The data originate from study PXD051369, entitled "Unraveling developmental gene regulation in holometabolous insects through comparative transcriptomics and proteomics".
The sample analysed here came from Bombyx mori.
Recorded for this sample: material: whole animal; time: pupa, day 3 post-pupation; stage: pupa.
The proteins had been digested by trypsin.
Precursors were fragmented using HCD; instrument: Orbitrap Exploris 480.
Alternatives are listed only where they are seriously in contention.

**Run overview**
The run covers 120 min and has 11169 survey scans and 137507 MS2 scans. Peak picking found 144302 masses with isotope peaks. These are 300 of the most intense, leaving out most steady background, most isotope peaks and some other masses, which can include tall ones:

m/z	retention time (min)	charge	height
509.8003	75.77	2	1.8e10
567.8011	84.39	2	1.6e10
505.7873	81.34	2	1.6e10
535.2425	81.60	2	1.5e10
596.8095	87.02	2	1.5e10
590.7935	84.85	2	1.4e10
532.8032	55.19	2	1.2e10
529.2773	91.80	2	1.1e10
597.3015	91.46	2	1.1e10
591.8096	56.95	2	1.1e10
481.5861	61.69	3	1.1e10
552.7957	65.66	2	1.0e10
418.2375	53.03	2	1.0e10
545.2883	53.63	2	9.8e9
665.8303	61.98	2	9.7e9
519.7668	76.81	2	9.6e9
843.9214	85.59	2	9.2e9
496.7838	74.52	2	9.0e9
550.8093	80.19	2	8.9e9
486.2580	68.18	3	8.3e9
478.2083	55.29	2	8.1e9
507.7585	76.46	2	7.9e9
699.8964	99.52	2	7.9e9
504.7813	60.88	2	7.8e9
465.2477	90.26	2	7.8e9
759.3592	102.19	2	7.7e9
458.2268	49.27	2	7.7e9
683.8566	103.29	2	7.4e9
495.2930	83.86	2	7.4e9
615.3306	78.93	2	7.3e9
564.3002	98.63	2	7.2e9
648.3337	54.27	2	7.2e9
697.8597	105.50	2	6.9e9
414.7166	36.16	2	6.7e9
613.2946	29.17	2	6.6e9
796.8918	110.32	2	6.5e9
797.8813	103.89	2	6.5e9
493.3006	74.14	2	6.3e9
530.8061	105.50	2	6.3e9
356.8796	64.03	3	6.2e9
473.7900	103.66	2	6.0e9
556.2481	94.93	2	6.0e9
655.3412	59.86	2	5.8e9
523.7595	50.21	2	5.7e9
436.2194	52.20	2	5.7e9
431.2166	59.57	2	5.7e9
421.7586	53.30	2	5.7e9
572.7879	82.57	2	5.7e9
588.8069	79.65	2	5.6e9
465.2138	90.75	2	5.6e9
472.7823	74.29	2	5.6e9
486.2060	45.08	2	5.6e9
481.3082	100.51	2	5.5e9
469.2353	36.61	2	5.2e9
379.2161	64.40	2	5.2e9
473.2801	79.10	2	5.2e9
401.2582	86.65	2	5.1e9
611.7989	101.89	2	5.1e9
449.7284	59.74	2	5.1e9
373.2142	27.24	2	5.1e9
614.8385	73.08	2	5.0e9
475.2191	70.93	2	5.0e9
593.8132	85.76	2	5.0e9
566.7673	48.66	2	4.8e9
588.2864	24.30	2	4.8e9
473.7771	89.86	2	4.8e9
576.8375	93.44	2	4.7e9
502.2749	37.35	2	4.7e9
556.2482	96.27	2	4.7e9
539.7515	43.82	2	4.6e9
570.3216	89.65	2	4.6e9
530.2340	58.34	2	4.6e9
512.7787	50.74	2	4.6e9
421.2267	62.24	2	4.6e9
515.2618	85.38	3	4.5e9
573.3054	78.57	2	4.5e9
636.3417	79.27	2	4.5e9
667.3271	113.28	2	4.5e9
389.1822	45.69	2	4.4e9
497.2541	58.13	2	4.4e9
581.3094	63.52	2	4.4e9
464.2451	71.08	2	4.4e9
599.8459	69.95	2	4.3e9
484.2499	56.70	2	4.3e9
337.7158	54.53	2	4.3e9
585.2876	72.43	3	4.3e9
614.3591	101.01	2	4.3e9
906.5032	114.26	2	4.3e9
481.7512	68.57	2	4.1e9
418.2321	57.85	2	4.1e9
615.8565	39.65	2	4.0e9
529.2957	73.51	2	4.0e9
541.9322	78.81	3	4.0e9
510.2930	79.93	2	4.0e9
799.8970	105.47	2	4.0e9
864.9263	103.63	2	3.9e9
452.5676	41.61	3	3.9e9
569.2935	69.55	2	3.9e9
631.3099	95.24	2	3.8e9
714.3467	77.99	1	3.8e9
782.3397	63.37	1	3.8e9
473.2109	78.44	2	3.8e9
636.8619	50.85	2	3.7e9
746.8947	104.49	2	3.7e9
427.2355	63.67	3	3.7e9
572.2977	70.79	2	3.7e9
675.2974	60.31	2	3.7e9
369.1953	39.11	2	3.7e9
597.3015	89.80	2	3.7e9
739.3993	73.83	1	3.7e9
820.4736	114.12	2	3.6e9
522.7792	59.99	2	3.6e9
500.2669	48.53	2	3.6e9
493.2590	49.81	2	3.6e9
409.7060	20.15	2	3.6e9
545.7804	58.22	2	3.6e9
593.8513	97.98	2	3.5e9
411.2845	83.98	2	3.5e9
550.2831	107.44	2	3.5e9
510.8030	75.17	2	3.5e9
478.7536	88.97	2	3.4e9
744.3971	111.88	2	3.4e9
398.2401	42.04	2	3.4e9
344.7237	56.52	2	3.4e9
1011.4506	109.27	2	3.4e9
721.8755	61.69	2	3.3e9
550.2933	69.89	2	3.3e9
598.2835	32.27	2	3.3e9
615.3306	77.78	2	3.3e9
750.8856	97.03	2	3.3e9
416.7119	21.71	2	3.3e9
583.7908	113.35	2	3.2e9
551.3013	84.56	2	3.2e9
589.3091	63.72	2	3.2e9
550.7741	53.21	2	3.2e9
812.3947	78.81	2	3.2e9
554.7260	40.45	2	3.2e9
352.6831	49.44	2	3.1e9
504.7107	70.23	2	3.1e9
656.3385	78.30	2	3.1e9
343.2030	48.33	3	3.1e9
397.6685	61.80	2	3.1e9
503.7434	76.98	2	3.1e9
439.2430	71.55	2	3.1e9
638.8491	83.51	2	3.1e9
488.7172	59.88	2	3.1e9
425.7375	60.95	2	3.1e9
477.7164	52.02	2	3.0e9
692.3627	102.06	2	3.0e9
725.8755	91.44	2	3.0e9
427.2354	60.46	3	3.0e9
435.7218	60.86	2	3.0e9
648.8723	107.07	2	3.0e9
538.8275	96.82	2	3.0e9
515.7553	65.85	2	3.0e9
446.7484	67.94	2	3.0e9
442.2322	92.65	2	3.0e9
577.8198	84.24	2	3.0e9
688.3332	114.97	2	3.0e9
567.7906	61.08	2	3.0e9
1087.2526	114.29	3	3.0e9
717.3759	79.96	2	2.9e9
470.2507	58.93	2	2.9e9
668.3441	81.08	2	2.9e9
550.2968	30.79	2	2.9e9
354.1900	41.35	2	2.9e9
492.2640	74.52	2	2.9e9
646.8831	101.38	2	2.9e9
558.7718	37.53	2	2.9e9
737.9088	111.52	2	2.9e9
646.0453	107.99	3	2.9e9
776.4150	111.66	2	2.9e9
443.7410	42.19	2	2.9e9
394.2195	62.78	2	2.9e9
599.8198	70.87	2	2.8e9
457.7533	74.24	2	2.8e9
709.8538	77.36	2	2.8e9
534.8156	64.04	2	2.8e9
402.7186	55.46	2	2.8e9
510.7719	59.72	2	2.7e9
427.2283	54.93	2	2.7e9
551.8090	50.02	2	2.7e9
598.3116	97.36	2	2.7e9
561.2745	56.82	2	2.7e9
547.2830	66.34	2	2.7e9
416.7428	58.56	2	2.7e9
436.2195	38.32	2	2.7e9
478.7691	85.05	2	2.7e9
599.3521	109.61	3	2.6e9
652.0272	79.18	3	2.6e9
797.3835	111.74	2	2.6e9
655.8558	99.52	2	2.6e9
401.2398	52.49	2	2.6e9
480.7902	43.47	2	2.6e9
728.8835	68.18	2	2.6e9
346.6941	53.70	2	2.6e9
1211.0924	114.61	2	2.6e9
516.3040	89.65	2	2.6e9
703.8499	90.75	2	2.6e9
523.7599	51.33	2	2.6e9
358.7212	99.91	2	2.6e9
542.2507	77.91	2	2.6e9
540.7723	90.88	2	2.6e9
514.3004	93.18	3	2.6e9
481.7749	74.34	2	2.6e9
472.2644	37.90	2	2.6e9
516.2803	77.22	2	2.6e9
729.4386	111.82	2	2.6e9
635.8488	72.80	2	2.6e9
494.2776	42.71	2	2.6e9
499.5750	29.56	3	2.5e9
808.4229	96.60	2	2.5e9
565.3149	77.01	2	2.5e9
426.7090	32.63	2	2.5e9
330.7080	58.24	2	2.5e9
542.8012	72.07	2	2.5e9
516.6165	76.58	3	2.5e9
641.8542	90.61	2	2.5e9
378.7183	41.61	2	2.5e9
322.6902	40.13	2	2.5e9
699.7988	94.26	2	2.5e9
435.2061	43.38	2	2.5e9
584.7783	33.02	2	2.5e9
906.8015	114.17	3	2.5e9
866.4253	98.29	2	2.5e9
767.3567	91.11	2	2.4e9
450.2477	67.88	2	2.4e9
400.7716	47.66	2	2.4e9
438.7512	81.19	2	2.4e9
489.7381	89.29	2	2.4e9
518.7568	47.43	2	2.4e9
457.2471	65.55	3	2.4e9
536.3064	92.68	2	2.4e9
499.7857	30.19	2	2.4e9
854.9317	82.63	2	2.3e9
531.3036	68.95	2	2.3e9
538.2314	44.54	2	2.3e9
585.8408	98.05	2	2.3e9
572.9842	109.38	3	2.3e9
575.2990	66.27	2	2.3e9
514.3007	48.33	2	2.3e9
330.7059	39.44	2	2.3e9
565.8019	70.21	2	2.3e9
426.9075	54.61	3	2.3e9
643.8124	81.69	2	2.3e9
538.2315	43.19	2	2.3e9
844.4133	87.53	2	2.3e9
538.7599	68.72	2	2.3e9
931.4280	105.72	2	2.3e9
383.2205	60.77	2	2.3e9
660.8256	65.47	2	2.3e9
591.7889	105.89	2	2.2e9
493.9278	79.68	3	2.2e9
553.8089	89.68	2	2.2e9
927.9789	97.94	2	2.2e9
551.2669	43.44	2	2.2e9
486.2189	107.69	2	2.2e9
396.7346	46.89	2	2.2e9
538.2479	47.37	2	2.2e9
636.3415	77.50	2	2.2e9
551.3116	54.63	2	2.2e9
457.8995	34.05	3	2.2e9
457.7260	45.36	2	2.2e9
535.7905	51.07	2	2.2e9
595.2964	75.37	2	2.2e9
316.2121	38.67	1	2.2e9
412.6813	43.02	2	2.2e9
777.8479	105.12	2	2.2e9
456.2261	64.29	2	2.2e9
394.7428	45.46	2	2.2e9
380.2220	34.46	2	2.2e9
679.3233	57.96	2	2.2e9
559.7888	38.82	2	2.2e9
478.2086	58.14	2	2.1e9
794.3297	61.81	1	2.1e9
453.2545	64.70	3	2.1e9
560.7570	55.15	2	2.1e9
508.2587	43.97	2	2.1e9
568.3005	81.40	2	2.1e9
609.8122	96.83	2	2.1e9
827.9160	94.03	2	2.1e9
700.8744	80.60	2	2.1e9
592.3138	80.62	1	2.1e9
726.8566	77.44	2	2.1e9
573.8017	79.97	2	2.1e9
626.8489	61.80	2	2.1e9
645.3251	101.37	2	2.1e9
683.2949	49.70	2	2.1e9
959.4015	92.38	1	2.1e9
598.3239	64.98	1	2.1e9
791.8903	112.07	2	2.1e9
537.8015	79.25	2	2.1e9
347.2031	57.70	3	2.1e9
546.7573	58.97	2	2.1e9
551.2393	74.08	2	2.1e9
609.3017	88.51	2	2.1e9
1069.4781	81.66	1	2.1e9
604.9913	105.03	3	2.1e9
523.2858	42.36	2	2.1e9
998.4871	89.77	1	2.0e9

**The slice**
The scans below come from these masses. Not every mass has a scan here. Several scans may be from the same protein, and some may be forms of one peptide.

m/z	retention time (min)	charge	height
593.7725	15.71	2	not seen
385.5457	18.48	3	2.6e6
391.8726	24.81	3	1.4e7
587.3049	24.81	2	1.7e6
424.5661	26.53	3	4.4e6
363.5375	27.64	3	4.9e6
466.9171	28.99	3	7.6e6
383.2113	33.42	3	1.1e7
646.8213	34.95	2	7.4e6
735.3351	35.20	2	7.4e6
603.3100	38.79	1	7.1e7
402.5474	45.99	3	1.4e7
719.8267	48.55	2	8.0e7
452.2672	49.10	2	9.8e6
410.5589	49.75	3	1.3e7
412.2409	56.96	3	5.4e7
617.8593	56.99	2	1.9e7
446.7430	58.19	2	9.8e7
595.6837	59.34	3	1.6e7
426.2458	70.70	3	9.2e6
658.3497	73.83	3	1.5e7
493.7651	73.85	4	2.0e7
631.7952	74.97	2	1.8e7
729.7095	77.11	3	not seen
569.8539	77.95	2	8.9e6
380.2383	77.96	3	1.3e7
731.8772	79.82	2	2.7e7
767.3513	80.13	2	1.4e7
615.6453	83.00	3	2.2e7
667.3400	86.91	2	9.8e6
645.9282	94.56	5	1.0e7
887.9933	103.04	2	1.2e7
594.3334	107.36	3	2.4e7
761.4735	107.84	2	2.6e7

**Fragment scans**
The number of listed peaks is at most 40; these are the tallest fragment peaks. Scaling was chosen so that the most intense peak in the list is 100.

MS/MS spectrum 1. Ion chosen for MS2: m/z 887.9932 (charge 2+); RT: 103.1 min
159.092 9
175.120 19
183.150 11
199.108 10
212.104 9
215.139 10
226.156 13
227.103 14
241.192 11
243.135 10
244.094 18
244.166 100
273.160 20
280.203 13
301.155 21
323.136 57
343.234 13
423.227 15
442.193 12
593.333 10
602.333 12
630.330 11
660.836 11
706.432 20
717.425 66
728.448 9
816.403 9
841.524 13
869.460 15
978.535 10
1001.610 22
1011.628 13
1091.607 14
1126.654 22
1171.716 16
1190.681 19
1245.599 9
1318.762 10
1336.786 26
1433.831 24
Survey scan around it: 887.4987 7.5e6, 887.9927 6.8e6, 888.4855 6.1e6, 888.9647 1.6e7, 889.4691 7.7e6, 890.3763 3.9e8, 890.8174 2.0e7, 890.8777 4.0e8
Fragment annotation:
199.108 → a2
212.104 → int(PN)
226.156 → y2-H2O
227.103 → b2
244.166 → y2
323.136 → b3-H2O
343.234 → y3
423.227 → int(PPID)
593.333 → int(PPIDAV)
630.330 → b6-H2O
717.425 → y14++
816.403 → b8-H2O
841.524 → y8
1011.628 → y10
1126.654 → y11
1318.762 → y13-H2O
1336.786 → y13
1433.831 → y14
Rank 1: EPNPPIDAVIQSGIVPK picked at isotope +1 (99%)
Protein: Importin subunit alpha (101739355, A0A8R2HPH5)

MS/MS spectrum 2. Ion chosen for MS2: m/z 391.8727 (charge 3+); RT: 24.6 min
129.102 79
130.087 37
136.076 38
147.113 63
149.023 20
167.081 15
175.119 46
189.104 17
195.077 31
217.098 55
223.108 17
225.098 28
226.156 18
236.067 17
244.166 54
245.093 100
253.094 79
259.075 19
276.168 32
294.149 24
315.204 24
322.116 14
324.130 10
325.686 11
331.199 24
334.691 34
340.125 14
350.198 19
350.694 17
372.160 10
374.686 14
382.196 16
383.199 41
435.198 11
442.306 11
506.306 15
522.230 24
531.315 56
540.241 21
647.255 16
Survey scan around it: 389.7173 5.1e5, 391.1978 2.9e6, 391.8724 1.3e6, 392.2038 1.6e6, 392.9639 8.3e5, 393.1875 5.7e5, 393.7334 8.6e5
Fragment annotation:
129.102 → y1-H2O
130.087 → y1-NH3
147.113 → y1
315.204 → y3
324.130 → b6++
647.255 → b6
Rank 1: AHHEGDIVPAK (85%)
Protein: Putative farnesoic acid O-methyl transferase (778521, Q0PKS1)

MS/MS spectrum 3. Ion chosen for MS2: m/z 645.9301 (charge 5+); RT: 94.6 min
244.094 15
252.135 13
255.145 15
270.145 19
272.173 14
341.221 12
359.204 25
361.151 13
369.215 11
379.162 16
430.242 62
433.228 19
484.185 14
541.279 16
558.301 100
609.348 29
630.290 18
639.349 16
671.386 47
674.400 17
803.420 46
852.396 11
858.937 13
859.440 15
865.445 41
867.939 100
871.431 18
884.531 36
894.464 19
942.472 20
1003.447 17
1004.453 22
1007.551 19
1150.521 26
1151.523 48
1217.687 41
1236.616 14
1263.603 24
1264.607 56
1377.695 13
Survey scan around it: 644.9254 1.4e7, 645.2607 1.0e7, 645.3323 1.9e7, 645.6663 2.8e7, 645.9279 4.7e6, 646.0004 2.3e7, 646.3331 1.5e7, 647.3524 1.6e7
Fragment annotation:
609.348 → y10++
630.290 → b5
871.431 → b8
894.464 → y7
942.472 → b9
1007.551 → y8
1217.687 → y10
1236.616 → b13-H2O
Rank 1: YTHLDIAGAAGSPPC[+57.0215]EPTAVPILSLC[+57.0215]HLHK (60%)
Protein: Cytosol aminopeptidase domain-containing protein (101742623, A0A8R1WH99), if the peptide is right
Probably mixed in: SLESWRDEFLIQASPR (3+), giving y2 272.173, y3 359.204, y4 430.242, y5 558.301, y6 671.386, b8 1003.447, b9 1150.521, b10 1263.603

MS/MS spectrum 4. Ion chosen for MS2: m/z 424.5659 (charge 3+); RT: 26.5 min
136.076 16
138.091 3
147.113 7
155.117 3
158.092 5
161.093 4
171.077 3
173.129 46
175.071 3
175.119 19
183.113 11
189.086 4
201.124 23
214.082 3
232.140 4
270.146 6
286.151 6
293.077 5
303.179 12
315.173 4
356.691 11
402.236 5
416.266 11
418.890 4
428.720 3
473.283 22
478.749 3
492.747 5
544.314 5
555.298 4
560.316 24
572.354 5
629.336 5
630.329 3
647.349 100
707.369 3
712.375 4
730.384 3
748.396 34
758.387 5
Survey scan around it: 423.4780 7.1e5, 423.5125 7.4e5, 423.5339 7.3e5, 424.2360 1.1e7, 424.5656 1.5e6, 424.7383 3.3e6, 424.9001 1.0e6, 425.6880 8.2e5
Fragment annotation:
158.092 → y1-NH3
175.119 → y1
286.151 → b4++
416.266 → y3
418.890 → precursor-NH3+++
428.720 → b7++
492.747 → b8++
572.354 → y5
Rank 1: RREEEGVQLR (90%)
Protein: Importin subunit alpha (101739355, A0A8R2HPH5)

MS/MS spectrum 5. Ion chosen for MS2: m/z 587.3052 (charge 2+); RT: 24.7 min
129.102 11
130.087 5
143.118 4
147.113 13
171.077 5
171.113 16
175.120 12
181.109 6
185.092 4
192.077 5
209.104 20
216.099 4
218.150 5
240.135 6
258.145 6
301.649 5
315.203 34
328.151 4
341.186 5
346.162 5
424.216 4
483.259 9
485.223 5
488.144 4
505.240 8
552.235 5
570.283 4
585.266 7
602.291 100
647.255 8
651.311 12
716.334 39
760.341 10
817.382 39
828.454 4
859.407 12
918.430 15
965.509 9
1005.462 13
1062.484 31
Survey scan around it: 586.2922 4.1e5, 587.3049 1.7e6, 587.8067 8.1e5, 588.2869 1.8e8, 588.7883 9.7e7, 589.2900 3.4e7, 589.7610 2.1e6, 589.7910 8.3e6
Same neutral mass as scan 2, in a different charge state and at about the same time. Recurring here: that scan's b6, y1 and y3.
Fragment annotation:
129.102 → y1-H2O
130.087 → y1-NH3
147.113 → y1
181.109 → a2
209.104 → b2
218.150 → y2
315.203 → y3
328.151 → b3-H2O
346.162 → b3
483.259 → y9++
647.255 → b6
760.341 → b7
828.454 → y8
859.407 → b8
965.509 → y9
Rank 1: AHHEGDIVPAK (99%)
Protein: Putative farnesoic acid O-methyl transferase (778521, Q0PKS1)
Probably mixed in: LGSTTNPSNER (2+), giving b2 171.113, y1 175.120, b3 258.145, y4 505.240, y5 602.291, y6 716.334, y7 817.382, y8 918.430, y9 1005.462, y10 1062.484

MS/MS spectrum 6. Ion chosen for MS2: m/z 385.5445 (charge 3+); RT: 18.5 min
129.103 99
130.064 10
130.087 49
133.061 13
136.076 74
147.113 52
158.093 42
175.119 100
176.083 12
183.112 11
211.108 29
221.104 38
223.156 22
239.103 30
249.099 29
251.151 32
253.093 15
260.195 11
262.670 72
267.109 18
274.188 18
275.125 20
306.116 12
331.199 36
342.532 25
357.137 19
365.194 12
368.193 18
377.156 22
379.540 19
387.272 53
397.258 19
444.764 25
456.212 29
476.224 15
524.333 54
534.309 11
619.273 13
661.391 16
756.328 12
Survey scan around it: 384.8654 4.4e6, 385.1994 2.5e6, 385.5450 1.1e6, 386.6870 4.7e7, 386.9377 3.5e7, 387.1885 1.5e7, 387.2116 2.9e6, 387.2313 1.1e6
Fragment annotation:
158.093 → y1-NH3
175.119 → y1
223.156 → int(HL-CO)
249.099 → b2-H2O
251.151 → int(HL)
262.670 → y4++
267.109 → b2
274.188 → y2
275.125 → int(HH)
331.199 → y5++
342.532 → y9+++
365.194 → int(HGAV)
377.156 → b4-H2O
379.540 → precursor-H2O+++
387.272 → y3
444.764 → y8++
476.224 → b5-H2O
524.333 → y4
661.391 → y5
Rank 1: EHGAVHHLVR (99%)
Protein: Armadillo segment polarity protein (A0A8R2C9X5)

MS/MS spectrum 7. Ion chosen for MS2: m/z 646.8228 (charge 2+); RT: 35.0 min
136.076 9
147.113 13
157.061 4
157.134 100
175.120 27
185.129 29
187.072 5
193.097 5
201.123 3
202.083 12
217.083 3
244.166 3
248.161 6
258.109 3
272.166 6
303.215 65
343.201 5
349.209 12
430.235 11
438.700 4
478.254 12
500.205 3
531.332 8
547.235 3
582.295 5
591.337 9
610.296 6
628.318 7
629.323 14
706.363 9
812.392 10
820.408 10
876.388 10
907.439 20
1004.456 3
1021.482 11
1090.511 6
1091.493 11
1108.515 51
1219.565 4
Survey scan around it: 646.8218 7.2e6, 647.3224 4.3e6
Fragment annotation:
147.113 → y1
157.134 → a2
185.129 → b2
201.123 → int(IS)
202.083 → int(SN)
244.166 → a3
248.161 → y2
349.209 → y3
478.254 → y4
591.337 → y5
706.363 → y6
820.408 → y7
907.439 → y8
1004.456 → y9-NH3
1021.482 → y9
1090.511 → y10-H2O
1091.493 → y10-NH3
1108.515 → y10
Rank 1: AISNSNDLETTK (99%)
Protein: Armadillo segment polarity protein (A0A8R2C9X5)

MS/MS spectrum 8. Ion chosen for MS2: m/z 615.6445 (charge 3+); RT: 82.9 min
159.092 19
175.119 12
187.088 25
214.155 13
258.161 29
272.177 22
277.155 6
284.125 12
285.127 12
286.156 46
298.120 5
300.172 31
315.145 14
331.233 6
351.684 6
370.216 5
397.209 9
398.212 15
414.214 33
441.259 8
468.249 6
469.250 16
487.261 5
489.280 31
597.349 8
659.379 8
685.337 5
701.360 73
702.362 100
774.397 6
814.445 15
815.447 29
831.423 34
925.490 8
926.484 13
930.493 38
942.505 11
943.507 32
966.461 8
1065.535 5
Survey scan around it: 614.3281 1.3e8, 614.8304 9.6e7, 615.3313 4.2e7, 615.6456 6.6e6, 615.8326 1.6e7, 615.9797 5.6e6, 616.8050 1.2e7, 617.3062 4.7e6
Fragment annotation:
175.119 → y1
966.461 → y9
1065.535 → y10
Rank 1: GEFGIYLVSDGGSKPYR (60%)
Protein: Complex I-49kD (732900, Q1HQ80), if the peptide is right

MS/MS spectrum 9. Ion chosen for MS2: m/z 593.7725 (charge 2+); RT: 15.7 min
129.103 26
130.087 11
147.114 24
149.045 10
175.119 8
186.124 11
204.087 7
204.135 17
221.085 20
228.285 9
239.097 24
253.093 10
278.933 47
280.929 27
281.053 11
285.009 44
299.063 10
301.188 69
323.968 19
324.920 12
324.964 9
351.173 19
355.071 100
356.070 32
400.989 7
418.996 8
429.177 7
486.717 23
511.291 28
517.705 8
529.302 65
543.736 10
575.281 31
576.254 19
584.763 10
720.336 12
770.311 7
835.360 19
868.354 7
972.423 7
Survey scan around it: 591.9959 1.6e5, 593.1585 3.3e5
Fragment annotation:
129.103 → y1-H2O
130.087 → y1-NH3
147.114 → y1
186.124 → a2
204.135 → y2
301.188 → y3
351.173 → b3
486.717 → y9++
543.736 → y10++
584.763 → precursor-NH3++
720.336 → y7
835.360 → y8
972.423 → y9
Rank 1: VNHDGC[+57.0215]TTPGK picked at isotope +1 (99%)
Protein: Putative farnesoic acid O-methyl transferase (778521, Q0PKS1)

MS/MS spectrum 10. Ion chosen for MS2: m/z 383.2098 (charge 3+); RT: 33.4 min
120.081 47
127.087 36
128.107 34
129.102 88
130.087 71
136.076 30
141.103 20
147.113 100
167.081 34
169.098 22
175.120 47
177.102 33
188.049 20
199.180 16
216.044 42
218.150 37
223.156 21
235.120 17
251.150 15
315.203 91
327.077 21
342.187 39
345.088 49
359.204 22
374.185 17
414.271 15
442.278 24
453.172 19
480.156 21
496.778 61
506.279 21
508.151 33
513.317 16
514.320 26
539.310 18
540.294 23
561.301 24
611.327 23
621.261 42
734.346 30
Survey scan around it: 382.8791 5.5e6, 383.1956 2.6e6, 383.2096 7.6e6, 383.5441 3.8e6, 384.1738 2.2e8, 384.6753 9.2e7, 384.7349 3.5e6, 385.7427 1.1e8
Fragment annotation:
129.102 → y1-H2O
130.087 → y1-NH3
141.103 → a2
147.113 → y1
169.098 → b2
218.150 → y2
315.203 → y3
414.271 → y4
453.172 → int(HEGE)
621.261 → b6
734.346 → b7
Rank 1: APHEGEIVPAK (99%)
Protein: a variant or close relative of Putative farnesoic acid O-methyl transferase (778521, Q0PKS1)

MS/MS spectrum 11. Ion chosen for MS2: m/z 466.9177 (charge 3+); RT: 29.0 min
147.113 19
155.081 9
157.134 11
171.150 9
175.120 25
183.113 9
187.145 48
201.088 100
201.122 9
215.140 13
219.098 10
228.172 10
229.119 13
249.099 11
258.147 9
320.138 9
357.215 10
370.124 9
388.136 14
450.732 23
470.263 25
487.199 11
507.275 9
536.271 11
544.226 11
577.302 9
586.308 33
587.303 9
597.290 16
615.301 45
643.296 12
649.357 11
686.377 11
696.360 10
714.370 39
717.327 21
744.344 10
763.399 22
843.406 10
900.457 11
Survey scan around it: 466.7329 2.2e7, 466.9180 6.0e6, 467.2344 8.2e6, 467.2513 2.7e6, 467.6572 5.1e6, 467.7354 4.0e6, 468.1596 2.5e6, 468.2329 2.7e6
Fragment annotation:
175.120 → y1
258.147 → int(VGT)
450.732 → y7++
507.275 → y8++
536.271 → y4
577.302 → y10-H2O++
586.308 → y10++
649.357 → y5
763.399 → y6
900.457 → y7
Rank 1: GAVGTLHNLSHHR (99%)
Protein: Armadillo segment polarity protein (A0A8R2C9X5)

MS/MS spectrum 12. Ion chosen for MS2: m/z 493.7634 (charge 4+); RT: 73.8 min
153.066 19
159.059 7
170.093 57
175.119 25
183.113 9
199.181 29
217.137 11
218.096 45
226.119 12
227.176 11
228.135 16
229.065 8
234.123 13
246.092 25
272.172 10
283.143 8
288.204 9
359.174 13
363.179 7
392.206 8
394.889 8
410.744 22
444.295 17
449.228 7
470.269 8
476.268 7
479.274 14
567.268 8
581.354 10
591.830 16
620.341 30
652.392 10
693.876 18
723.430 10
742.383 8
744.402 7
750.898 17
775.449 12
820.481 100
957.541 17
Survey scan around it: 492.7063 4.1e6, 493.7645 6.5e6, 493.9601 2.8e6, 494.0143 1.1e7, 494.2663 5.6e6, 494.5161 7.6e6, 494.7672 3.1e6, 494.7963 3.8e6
Fragment annotation:
175.119 → y1
199.181 → int(IL-CO)
218.096 → a2
226.119 → int(PQ)
227.176 → int(IL)
228.135 → int(LN)
229.065 → b2-NH3
246.092 → b2
283.143 → int(GPQ)
288.204 → y2
359.174 → b3
363.179 → int(PQH)
394.889 → y11+++
410.744 → y8++
444.295 → y4
479.274 → y9++
581.354 → y5
591.830 → y11++
620.341 → y12++
652.392 → y6
693.876 → y13++
723.430 → y7
742.383 → y14-NH3++
750.898 → y14++
820.481 → y8
957.541 → y9
Rank 1: NMILNFGPQHPAAHGVLR (99%)
Protein: Complex I-49kD (732900, Q1HQ80)

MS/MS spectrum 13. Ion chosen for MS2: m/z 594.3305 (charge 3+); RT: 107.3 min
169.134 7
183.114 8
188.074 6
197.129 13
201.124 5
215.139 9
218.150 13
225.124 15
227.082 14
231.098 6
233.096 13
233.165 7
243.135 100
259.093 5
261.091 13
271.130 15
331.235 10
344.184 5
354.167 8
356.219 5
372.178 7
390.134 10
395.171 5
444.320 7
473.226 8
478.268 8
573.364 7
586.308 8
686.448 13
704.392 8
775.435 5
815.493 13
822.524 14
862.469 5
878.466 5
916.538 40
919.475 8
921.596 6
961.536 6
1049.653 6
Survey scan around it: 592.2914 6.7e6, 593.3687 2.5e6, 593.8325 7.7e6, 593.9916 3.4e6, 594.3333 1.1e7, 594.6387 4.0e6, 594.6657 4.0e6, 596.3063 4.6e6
Fragment annotation:
201.124 → y2-NH3
218.150 → y2
233.096 → a2
261.091 → b2
331.235 → y3
354.167 → int(EEI-H2O)
372.178 → int(EEI)
390.134 → b3
444.320 → y4
822.524 → y8
921.596 → y9
1049.653 → y11
Rank 1: MEEIVEGAVGALHILAK picked at isotope +1 (99%)
Protein: Armadillo segment polarity protein (A0A8R2C9X5)

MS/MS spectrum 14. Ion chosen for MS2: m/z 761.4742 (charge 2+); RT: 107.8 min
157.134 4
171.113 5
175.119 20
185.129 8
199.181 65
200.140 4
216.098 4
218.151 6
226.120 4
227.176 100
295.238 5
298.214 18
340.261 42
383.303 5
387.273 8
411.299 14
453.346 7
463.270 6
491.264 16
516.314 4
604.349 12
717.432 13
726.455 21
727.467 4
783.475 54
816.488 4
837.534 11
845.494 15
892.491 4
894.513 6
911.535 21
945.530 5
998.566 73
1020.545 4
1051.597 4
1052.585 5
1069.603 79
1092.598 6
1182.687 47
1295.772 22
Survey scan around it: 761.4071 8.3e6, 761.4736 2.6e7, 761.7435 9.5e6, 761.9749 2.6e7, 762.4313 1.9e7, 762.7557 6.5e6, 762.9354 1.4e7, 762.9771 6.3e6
Fragment annotation:
157.134 → int(LA-CO)
175.119 → y1
185.129 → int(LA)
199.181 → a2
216.098 → int(SQ)
227.176 → b2
298.214 → int(ILA)
340.261 → b3
387.273 → y3
411.299 → int(IILA)
453.346 → b4
516.314 → y4
726.455 → y6
783.475 → y7
894.513 → y8-NH3
911.535 → y8
998.566 → y9
1051.597 → y10-H2O
1052.585 → y10-NH3
1069.603 → y10
1182.687 → y11
1295.772 → y12
Rank 1: LIILASQGPIELVR (99%)
Protein: Armadillo segment polarity protein (A0A8R2C9X5)

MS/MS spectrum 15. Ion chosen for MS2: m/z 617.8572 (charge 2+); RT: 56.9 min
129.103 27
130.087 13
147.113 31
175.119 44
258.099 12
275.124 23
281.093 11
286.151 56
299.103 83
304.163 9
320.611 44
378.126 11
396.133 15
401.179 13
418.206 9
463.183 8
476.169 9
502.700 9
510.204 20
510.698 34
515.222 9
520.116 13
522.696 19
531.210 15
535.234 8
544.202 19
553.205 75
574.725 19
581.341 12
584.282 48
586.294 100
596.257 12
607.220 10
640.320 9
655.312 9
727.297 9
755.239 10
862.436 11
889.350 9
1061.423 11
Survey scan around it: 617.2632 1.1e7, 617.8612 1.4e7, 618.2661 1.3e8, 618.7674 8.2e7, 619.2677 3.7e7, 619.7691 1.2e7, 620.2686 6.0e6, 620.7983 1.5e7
Fragment annotation:
129.103 → y1-H2O
130.087 → y1-NH3
147.113 → y1
275.124 → b2
640.320 → b6-H2O
862.436 → b8
Rank 1: HHQLAAGFLIK (90%)
Protein: Cytosol aminopeptidase domain-containing protein (101742623, A0A8R1WH99)

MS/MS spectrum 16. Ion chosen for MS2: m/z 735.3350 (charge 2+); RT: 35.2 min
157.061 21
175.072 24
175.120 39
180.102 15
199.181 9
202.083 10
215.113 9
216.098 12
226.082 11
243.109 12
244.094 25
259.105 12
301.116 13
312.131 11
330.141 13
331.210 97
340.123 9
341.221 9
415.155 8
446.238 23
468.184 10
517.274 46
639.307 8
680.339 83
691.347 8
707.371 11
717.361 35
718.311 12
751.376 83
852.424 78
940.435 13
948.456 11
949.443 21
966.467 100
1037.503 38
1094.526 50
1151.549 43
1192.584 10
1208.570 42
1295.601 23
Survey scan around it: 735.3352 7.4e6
Fragment annotation:
157.061 → b2-H2O
175.072 → b2
175.120 → y1
202.083 → int(SGG)
216.098 → int(NT)
243.109 → int(GAN)
244.094 → b3-H2O
259.105 → int(SGGG)
301.116 → b4-H2O
331.210 → y3
415.155 → b6-H2O
446.238 → y4
517.274 → y5
680.339 → y6
751.376 → y7
852.424 → y8
948.456 → y9-H2O
949.443 → y9-NH3
966.467 → y9
1037.503 → y10
1094.526 → y11
1151.549 → y12
1208.570 → y13
1295.601 → y14
Rank 1: SSSGGGANTAYADGVR (99%)
Protein: Armadillo segment polarity protein (A0A8R2C9X5)

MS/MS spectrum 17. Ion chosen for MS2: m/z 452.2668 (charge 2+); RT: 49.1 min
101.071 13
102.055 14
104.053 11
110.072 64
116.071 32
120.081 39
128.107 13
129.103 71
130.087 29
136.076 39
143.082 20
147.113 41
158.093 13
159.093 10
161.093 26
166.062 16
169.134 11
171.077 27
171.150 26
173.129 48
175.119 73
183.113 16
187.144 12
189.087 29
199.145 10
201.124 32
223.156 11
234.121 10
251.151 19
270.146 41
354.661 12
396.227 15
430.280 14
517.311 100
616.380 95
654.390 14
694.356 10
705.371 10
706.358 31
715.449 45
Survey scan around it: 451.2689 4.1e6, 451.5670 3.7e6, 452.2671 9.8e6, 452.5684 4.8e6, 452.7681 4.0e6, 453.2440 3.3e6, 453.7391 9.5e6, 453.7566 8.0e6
Fragment annotation:
158.093 → y1-NH3
161.093 → a2
171.077 → b2-H2O
175.119 → y1
189.087 → b2
270.146 → b3-H2O
430.280 → y4
517.311 → y5
616.380 → y6
715.449 → y7
Rank 1: STVVSAALR (99%)
Protein: Importin subunit alpha (101739355, A0A8R2HPH5)

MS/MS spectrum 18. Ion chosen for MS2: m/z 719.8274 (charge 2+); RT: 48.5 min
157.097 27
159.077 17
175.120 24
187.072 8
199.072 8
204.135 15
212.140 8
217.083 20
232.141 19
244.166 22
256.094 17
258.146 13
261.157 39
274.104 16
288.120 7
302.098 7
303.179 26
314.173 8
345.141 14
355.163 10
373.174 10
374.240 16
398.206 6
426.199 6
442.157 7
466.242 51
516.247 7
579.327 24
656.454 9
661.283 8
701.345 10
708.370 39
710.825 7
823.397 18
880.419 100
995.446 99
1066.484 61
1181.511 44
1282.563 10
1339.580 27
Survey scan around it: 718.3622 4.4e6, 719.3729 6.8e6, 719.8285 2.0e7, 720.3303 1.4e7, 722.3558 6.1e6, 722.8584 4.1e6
Fragment annotation:
157.097 → b2
159.077 → int(GT)
175.120 → y1
187.072 → int(DA)
199.072 → int(TD-H2O)
217.083 → int(TD)
232.141 → y2
256.094 → int(GTD-H2O)
258.146 → b3
274.104 → int(GTD)
288.120 → int(TDA)
302.098 → int(DAD)
303.179 → y3
345.141 → int(GTDA)
355.163 → b4-H2O
373.174 → b4
426.199 → b5-H2O
466.242 → y4
579.327 → y5
661.283 → y13-H2O++
708.370 → y6
710.825 → precursor-H2O++
823.397 → y7
880.419 → y8
995.446 → y9
1066.484 → y10
1181.511 → y11
1282.563 → y12
1339.580 → y13
Rank 1: VGTDADGDEIYAGR (99%)
Protein: Putative farnesoic acid O-methyl transferase (778521, Q0PKS1)

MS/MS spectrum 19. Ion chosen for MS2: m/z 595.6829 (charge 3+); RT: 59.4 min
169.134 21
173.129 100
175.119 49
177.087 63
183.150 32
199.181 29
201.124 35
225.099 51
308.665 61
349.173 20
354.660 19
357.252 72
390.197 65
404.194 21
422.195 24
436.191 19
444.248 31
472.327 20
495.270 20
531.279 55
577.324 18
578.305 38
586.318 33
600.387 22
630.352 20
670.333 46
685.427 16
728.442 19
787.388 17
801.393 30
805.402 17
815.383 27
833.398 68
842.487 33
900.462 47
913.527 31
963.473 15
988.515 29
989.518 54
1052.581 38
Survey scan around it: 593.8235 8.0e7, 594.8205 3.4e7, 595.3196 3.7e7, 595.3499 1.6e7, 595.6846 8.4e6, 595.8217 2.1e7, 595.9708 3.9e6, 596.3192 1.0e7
Fragment annotation:
173.129 → a2
201.124 → b2
444.248 → y4
630.352 → y11++
685.427 → y6
Rank 1: SLKPVPYNSIIKPAEK picked at isotope +1 (55%)
Protein: Complex I-49kD (732900, Q1HQ80), if the peptide is right

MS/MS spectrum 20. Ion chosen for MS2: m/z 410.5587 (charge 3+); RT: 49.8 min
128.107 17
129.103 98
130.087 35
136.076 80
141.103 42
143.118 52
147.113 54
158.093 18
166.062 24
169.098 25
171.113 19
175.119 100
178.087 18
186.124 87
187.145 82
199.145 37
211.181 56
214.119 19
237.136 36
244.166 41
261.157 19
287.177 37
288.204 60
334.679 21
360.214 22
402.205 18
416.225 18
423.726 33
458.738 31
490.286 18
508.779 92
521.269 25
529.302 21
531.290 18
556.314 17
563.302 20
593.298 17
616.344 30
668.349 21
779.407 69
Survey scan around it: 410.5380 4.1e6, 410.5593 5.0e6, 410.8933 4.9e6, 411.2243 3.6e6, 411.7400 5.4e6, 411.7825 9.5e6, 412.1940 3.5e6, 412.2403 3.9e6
Fragment annotation:
158.093 → y1-NH3
175.119 → y1
186.124 → a2
214.119 → b2
287.177 → y4++
423.726 → y7++
508.779 → y9++
Rank 1: NVGLSADELRR (70%)
Protein: Importin subunit alpha (101739355, A0A8R2HPH5), if the peptide is right

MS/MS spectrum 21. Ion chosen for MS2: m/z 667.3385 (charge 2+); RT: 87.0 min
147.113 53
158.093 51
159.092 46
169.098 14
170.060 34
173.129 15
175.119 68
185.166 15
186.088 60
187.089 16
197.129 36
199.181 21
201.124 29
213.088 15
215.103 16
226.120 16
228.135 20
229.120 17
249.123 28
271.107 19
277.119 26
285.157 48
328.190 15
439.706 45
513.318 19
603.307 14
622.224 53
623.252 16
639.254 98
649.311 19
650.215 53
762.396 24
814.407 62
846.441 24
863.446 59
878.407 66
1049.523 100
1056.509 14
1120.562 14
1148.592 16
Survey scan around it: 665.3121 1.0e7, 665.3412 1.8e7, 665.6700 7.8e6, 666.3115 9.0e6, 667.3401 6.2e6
Fragment annotation:
158.093 → a2
159.092 → W immonium
175.119 → y1
186.088 → b2
285.157 → b3
649.311 → y5
762.396 → y6
863.446 → y7
1049.523 → y8
1148.592 → y9
Rank 1: NAVWTLSNLC[+57.0215]R (99%)
Protein: Importin subunit alpha (101739355, A0A8R2HPH5)

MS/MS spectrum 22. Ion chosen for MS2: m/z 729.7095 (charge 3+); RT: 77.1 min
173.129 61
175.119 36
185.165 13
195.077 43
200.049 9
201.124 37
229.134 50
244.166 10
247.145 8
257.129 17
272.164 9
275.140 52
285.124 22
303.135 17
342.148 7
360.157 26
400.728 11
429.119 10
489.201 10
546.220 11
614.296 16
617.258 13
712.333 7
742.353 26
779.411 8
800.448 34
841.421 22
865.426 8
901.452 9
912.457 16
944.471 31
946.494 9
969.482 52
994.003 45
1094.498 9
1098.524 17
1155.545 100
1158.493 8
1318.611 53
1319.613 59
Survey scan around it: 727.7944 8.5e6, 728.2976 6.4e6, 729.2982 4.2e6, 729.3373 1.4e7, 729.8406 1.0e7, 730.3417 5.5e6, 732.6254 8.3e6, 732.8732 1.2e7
Fragment annotation:
173.129 → a2
175.119 → y1
201.124 → b2
400.728 → y7++
779.411 → y13++
800.448 → y7
865.426 → y15++
912.457 → y8-NH3
944.471 → y17++
994.003 → y18++
Rank 1: TVVSAGDREEITEPAIC[+57.0215]ALR (90%)
Protein: Armadillo segment polarity protein (A0A8R2C9X5)

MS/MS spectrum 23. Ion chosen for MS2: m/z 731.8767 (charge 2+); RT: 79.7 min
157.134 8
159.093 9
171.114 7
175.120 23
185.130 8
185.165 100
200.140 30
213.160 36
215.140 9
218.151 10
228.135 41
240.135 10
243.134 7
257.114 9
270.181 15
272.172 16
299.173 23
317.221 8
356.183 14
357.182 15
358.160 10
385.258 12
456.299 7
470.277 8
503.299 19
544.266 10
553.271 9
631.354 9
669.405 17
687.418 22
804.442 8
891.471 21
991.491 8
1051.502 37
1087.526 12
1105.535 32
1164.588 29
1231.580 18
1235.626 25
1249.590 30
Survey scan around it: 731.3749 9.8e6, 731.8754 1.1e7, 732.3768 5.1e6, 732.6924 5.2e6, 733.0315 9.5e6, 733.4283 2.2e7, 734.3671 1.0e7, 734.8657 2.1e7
Fragment annotation:
175.120 → y1
200.140 → a2
228.135 → b2
299.173 → b3
385.258 → y3
456.299 → y4
804.442 → y7
891.471 → y8
1051.502 → y9
1164.588 → y10
1235.626 → y11
Rank 1: NLALC[+57.0215]SANYAPLR (99%)
Protein: Armadillo segment polarity protein (A0A8R2C9X5)

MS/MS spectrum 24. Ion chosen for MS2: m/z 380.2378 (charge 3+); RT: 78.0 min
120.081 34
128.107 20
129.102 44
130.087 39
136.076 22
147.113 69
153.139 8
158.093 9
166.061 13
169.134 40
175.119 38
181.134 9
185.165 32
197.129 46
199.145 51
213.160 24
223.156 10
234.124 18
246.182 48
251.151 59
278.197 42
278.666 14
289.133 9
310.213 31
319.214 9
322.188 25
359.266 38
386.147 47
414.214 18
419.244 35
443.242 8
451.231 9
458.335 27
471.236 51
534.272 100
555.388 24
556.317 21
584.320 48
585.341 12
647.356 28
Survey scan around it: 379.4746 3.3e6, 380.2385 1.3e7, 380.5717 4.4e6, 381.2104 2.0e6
Fragment annotation:
129.102 → y1-H2O
130.087 → y1-NH3
136.076 → Y immonium
147.113 → y1
169.134 → int(PV-CO)
185.165 → int(VI-CO)
197.129 → int(PV)
213.160 → int(VI)
223.156 → a2
246.182 → y2
251.151 → b2
278.197 → y5++
310.213 → int(LPV)
359.266 → y3
414.214 → b3
443.242 → a4
458.335 → y4
471.236 → b4
555.388 → y5
584.320 → b5
Rank 1: LHYGLPVIVK (99%)
Protein: Armadillo segment polarity protein (A0A8R2C9X5)

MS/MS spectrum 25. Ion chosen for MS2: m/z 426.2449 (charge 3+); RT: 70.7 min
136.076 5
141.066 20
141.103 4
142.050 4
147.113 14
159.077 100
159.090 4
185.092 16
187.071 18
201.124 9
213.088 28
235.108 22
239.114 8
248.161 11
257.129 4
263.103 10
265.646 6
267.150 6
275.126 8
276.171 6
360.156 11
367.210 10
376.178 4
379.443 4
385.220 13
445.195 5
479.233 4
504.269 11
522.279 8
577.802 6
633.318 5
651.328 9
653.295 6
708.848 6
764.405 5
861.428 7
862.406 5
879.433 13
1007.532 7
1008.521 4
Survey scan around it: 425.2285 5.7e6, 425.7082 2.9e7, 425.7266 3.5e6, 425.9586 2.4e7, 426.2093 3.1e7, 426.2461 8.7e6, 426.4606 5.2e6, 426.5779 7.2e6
Fragment annotation: no ion series assigned
Rank 1: none found

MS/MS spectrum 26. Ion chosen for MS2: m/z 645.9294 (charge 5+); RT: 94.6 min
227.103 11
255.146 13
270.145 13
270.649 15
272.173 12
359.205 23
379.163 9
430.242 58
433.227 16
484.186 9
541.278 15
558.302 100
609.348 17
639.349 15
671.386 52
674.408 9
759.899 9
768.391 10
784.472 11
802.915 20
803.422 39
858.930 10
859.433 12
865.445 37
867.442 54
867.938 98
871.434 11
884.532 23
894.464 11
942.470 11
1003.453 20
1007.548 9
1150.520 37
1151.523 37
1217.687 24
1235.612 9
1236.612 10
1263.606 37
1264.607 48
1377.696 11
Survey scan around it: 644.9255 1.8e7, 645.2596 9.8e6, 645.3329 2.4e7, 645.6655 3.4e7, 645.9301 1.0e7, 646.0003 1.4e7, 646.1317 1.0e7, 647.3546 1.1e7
Fragment annotation:
609.348 → y10++
871.434 → b8
894.464 → y7
942.470 → b9
1007.548 → y8
1217.687 → y10
1236.612 → b13-H2O
Rank 1: YTHLDIAGAAGSPPC[+57.0215]EPTAVPILSLC[+57.0215]HLHK (60%)
Protein: Cytosol aminopeptidase domain-containing protein (101742623, A0A8R1WH99), if the peptide is right
Probably mixed in: SLESWRDEFLIQASPR (3+), giving y2 272.173, y3 359.205, y4 430.242, y5 558.302, y6 671.386, y7 784.472, b8 1003.453, b9 1150.520, b10 1263.606

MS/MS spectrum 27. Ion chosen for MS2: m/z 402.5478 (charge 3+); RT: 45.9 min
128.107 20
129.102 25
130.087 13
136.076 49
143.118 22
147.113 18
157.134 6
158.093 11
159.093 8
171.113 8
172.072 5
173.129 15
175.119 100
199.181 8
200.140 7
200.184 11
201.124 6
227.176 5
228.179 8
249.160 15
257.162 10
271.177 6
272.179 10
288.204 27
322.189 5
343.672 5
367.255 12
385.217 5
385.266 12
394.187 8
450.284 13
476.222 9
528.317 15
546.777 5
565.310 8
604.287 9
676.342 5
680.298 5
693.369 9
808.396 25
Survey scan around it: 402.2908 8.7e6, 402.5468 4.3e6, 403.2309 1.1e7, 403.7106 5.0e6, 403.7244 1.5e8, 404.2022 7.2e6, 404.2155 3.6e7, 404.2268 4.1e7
Fragment annotation:
129.102 → y1-H2O
130.087 → y1-NH3
143.118 → a2
147.113 → y1
171.113 → b2
172.072 → int(GGG)
200.140 → a3
450.284 → y3
546.777 → y10++
565.310 → y4
676.342 → y5-NH3
693.369 → y5
808.396 → y6
Rank 1: IGGGIDQDFRK (99%)
Protein: PDZ domain-containing protein (101739507, A0A8R1WMH7)

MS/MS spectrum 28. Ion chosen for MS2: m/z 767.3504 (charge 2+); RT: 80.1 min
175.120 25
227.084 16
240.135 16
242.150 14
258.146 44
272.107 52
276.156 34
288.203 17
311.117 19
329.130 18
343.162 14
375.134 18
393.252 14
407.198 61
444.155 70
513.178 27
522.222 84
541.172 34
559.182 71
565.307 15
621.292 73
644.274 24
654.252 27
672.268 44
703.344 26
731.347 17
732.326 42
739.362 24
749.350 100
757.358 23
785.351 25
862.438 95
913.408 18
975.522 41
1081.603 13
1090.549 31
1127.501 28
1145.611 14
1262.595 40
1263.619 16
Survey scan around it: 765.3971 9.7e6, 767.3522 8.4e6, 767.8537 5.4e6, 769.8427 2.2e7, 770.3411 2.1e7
Fragment annotation:
242.150 → int(LQ)
258.146 → y2-H2O
272.107 → b2
276.156 → y2
311.117 → b3-H2O
329.130 → b3
343.162 → int(QVD)
407.198 → y3
444.155 → b4
522.222 → y4
541.172 → b5-H2O
559.182 → b5
621.292 → y5
644.274 → a6
654.252 → b6-H2O
672.268 → b6
731.347 → y6-H2O
732.326 → y6-NH3
749.350 → y6
757.358 → a7
785.351 → b7
862.438 → y7
913.408 → b8
975.522 → y8
1090.549 → y9
1127.501 → b10
1262.595 → y11
Rank 1: C[+39.9949]KGDDLLQVDMEK (75%)
Protein: Cytosol aminopeptidase domain-containing protein (101742623, A0A8R1WH99), if the peptide is right

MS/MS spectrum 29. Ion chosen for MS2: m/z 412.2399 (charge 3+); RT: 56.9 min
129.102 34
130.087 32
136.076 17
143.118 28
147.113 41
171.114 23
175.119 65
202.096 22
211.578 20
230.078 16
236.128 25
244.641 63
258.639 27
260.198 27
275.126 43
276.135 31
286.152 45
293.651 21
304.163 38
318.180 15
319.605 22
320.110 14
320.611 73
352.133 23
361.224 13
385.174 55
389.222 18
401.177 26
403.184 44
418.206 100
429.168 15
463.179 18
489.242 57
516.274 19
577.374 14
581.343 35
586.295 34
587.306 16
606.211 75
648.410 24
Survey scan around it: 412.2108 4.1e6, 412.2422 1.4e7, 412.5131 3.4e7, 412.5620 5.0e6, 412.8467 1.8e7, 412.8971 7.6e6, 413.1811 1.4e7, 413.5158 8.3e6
Fragment annotation:
129.102 → y1-H2O
130.087 → y1-NH3
147.113 → y1
202.096 → b3++
258.639 → b4++
260.198 → y2
275.126 → b2
276.135 → int(AGF)
318.180 → int(GFL)
385.174 → b3-H2O
389.222 → int(AGFL)
403.184 → b3
516.274 → b4
577.374 → y5
587.306 → b5
648.410 → y6
Rank 1: HHQLAAGFLIK (99%)
Protein: Cytosol aminopeptidase domain-containing protein (101742623, A0A8R1WH99)

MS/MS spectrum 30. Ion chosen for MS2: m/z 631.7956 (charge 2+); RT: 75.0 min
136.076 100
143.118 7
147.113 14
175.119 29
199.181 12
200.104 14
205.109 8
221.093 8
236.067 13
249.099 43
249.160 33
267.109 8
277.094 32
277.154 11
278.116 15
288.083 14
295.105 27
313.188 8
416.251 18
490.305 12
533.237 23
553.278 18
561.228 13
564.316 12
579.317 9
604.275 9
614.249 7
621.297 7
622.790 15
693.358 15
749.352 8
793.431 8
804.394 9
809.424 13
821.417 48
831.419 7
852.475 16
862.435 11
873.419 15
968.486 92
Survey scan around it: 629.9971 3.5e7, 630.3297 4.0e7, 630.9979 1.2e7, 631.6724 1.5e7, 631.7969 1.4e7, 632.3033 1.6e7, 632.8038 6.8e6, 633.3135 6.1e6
Fragment annotation:
147.113 → y1
288.083 → b3
621.297 → y5
749.352 → y6
862.435 → y7
Rank 1: GDDLLQVDMEK (75%)
Protein: Cytosol aminopeptidase domain-containing protein (101742623, A0A8R1WH99), if the peptide is right
Probably mixed in: YGGIFM[+15.9949]YPATK (2+), giving b2 221.093, b3 278.116, y4 416.251, y5 579.317, y7 873.419

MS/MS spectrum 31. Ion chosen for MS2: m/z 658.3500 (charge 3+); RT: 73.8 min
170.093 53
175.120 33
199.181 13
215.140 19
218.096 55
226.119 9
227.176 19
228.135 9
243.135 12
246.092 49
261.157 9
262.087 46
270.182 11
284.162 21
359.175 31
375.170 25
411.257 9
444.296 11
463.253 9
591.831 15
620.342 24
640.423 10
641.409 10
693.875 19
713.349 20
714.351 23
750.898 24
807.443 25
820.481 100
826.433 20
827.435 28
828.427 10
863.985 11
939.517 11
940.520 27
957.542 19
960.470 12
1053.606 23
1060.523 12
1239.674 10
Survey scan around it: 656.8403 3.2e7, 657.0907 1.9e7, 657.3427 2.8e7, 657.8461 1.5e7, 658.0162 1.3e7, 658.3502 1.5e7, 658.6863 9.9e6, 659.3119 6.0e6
Fragment annotation:
175.120 → y1
199.181 → int(IL-CO)
218.096 → a2
226.119 → int(PQ)
227.176 → int(IL)
228.135 → int(LN)
246.092 → b2
270.182 → int(GVL)
359.175 → b3
444.296 → y4
591.831 → y11++
620.342 → y12++
693.875 → y13++
750.898 → y14++
807.443 → y15++
820.481 → y8
863.985 → y16++
940.520 → y9-NH3
957.542 → y9
1239.674 → y12
Rank 1: NMILNFGPQHPAAHGVLR picked at isotope +1 (99%)
Protein: Complex I-49kD (732900, Q1HQ80)

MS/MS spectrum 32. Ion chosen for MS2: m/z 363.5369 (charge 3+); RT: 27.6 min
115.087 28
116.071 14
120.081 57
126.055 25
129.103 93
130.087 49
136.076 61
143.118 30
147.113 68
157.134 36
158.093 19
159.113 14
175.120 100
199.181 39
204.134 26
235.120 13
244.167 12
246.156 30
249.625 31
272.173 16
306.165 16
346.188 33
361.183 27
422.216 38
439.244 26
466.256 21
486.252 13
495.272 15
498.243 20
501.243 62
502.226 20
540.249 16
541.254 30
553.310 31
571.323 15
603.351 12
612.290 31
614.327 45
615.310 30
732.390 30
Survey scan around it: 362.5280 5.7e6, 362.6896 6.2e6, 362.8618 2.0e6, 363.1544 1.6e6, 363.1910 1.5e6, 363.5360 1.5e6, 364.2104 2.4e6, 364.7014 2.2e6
Fragment annotation:
129.103 → y1-H2O
130.087 → y1-NH3
147.113 → y1
159.113 → a2
422.216 → b8++
486.252 → b5
495.272 → y9++
603.351 → y5
732.390 → y6
Rank 1: VSGLEDKNVK (99%)
Protein: Cytosol aminopeptidase domain-containing protein (101742623, A0A8R1WH99)

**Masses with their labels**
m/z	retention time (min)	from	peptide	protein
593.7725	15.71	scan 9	VNHDGC[+57.0215]TTPGK picked at isotope +1	Putative farnesoic acid O-methyl transferase (Q0PKS1)
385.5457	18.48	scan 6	EHGAVHHLVR	Armadillo segment polarity protein (A0A8R2C9X5)
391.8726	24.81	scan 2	AHHEGDIVPAK	Putative farnesoic acid O-methyl transferase (Q0PKS1)
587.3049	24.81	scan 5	AHHEGDIVPAK	Putative farnesoic acid O-methyl transferase (Q0PKS1)
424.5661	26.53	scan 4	RREEEGVQLR	Importin subunit alpha (A0A8R2HPH5)
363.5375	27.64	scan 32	VSGLEDKNVK	Cytosol aminopeptidase domain-containing protein (A0A8R1WH99)
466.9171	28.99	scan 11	GAVGTLHNLSHHR	Armadillo segment polarity protein (A0A8R2C9X5)
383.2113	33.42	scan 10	APHEGEIVPAK	a variant or close relative of Putative farnesoic acid O-methyl transferase (Q0PKS1)
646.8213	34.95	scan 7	AISNSNDLETTK	Armadillo segment polarity protein (A0A8R2C9X5)
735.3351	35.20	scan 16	SSSGGGANTAYADGVR	Armadillo segment polarity protein (A0A8R2C9X5)
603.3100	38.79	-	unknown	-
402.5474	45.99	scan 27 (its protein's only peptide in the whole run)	IGGGIDQDFRK	PDZ domain-containing protein (A0A8R1WMH7) (rests on one peptide)
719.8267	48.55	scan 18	VGTDADGDEIYAGR	Putative farnesoic acid O-methyl transferase (Q0PKS1)
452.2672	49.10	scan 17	STVVSAALR	Importin subunit alpha (A0A8R2HPH5)
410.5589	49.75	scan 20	NVGLSADELRR (uncertain)	Importin subunit alpha (A0A8R2HPH5), if the peptide is right
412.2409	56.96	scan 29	HHQLAAGFLIK	Cytosol aminopeptidase domain-containing protein (A0A8R1WH99)
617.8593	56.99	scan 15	HHQLAAGFLIK	Cytosol aminopeptidase domain-containing protein (A0A8R1WH99)
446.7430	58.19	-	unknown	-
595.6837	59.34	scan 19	SLKPVPYNSIIKPAEK picked at isotope +1 (uncertain)	Complex I-49kD (Q1HQ80), if the peptide is right
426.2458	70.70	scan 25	unknown	-
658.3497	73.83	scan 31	NMILNFGPQHPAAHGVLR picked at isotope +1	Complex I-49kD (Q1HQ80)
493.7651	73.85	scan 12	NMILNFGPQHPAAHGVLR	Complex I-49kD (Q1HQ80)
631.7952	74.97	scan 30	GDDLLQVDMEK (uncertain)	Cytosol aminopeptidase domain-containing protein (A0A8R1WH99), if the peptide is right
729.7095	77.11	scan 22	TVVSAGDREEITEPAIC[+57.0215]ALR	Armadillo segment polarity protein (A0A8R2C9X5)
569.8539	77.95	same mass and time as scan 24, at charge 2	LHYGLPVIVK	Armadillo segment polarity protein (A0A8R2C9X5)
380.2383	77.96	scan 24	LHYGLPVIVK	Armadillo segment polarity protein (A0A8R2C9X5)
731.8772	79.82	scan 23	NLALC[+57.0215]SANYAPLR	Armadillo segment polarity protein (A0A8R2C9X5)
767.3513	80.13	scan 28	C[+39.9949]KGDDLLQVDMEK (uncertain)	Cytosol aminopeptidase domain-containing protein (A0A8R1WH99), if the peptide is right
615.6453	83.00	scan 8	GEFGIYLVSDGGSKPYR (uncertain)	Complex I-49kD (Q1HQ80), if the peptide is right
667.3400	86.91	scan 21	NAVWTLSNLC[+57.0215]R	Importin subunit alpha (A0A8R2HPH5)
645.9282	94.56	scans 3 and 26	YTHLDIAGAAGSPPC[+57.0215]EPTAVPILSLC[+57.0215]HLHK (uncertain)	Cytosol aminopeptidase domain-containing protein (A0A8R1WH99), if the peptide is right
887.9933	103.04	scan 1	EPNPPIDAVIQSGIVPK picked at isotope +1	Importin subunit alpha (A0A8R2HPH5)
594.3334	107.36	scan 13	MEEIVEGAVGALHILAK picked at isotope +1	Armadillo segment polarity protein (A0A8R2C9X5)
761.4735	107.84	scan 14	LIILASQGPIELVR	Armadillo segment polarity protein (A0A8R2C9X5)

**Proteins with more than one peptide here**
- Scans 1, 4, 17 and 21: 4 peptides of Importin subunit alpha (101739355, A0A8R2HPH5). These scans cover residues 22-31, 99-115, 216-226 and 295-303 of its 520 residues. Scan 20 may belong here too.
- Scans 2, 5, 9, 10 and 18: 4 peptides of Putative farnesoic acid O-methyl transferase (778521, Q0PKS1) or of its close relatives.
- Scans 6, 7, 11, 13, 14, 16, 22, 23 and 24: 9 peptides of Armadillo segment polarity protein (A0A8R2C9X5). These scans cover residues 210-234, 322-335, 460-479, 497-506, 526-548 and 562-594 of its 793 residues.
- Scans 15, 29 and 32: 2 peptides of Cytosol aminopeptidase domain-containing protein (101742623, A0A8R1WH99). These scans cover residues 457-477 of its 510 residues. Scans 3, 26, 28 and 30 may belong here too.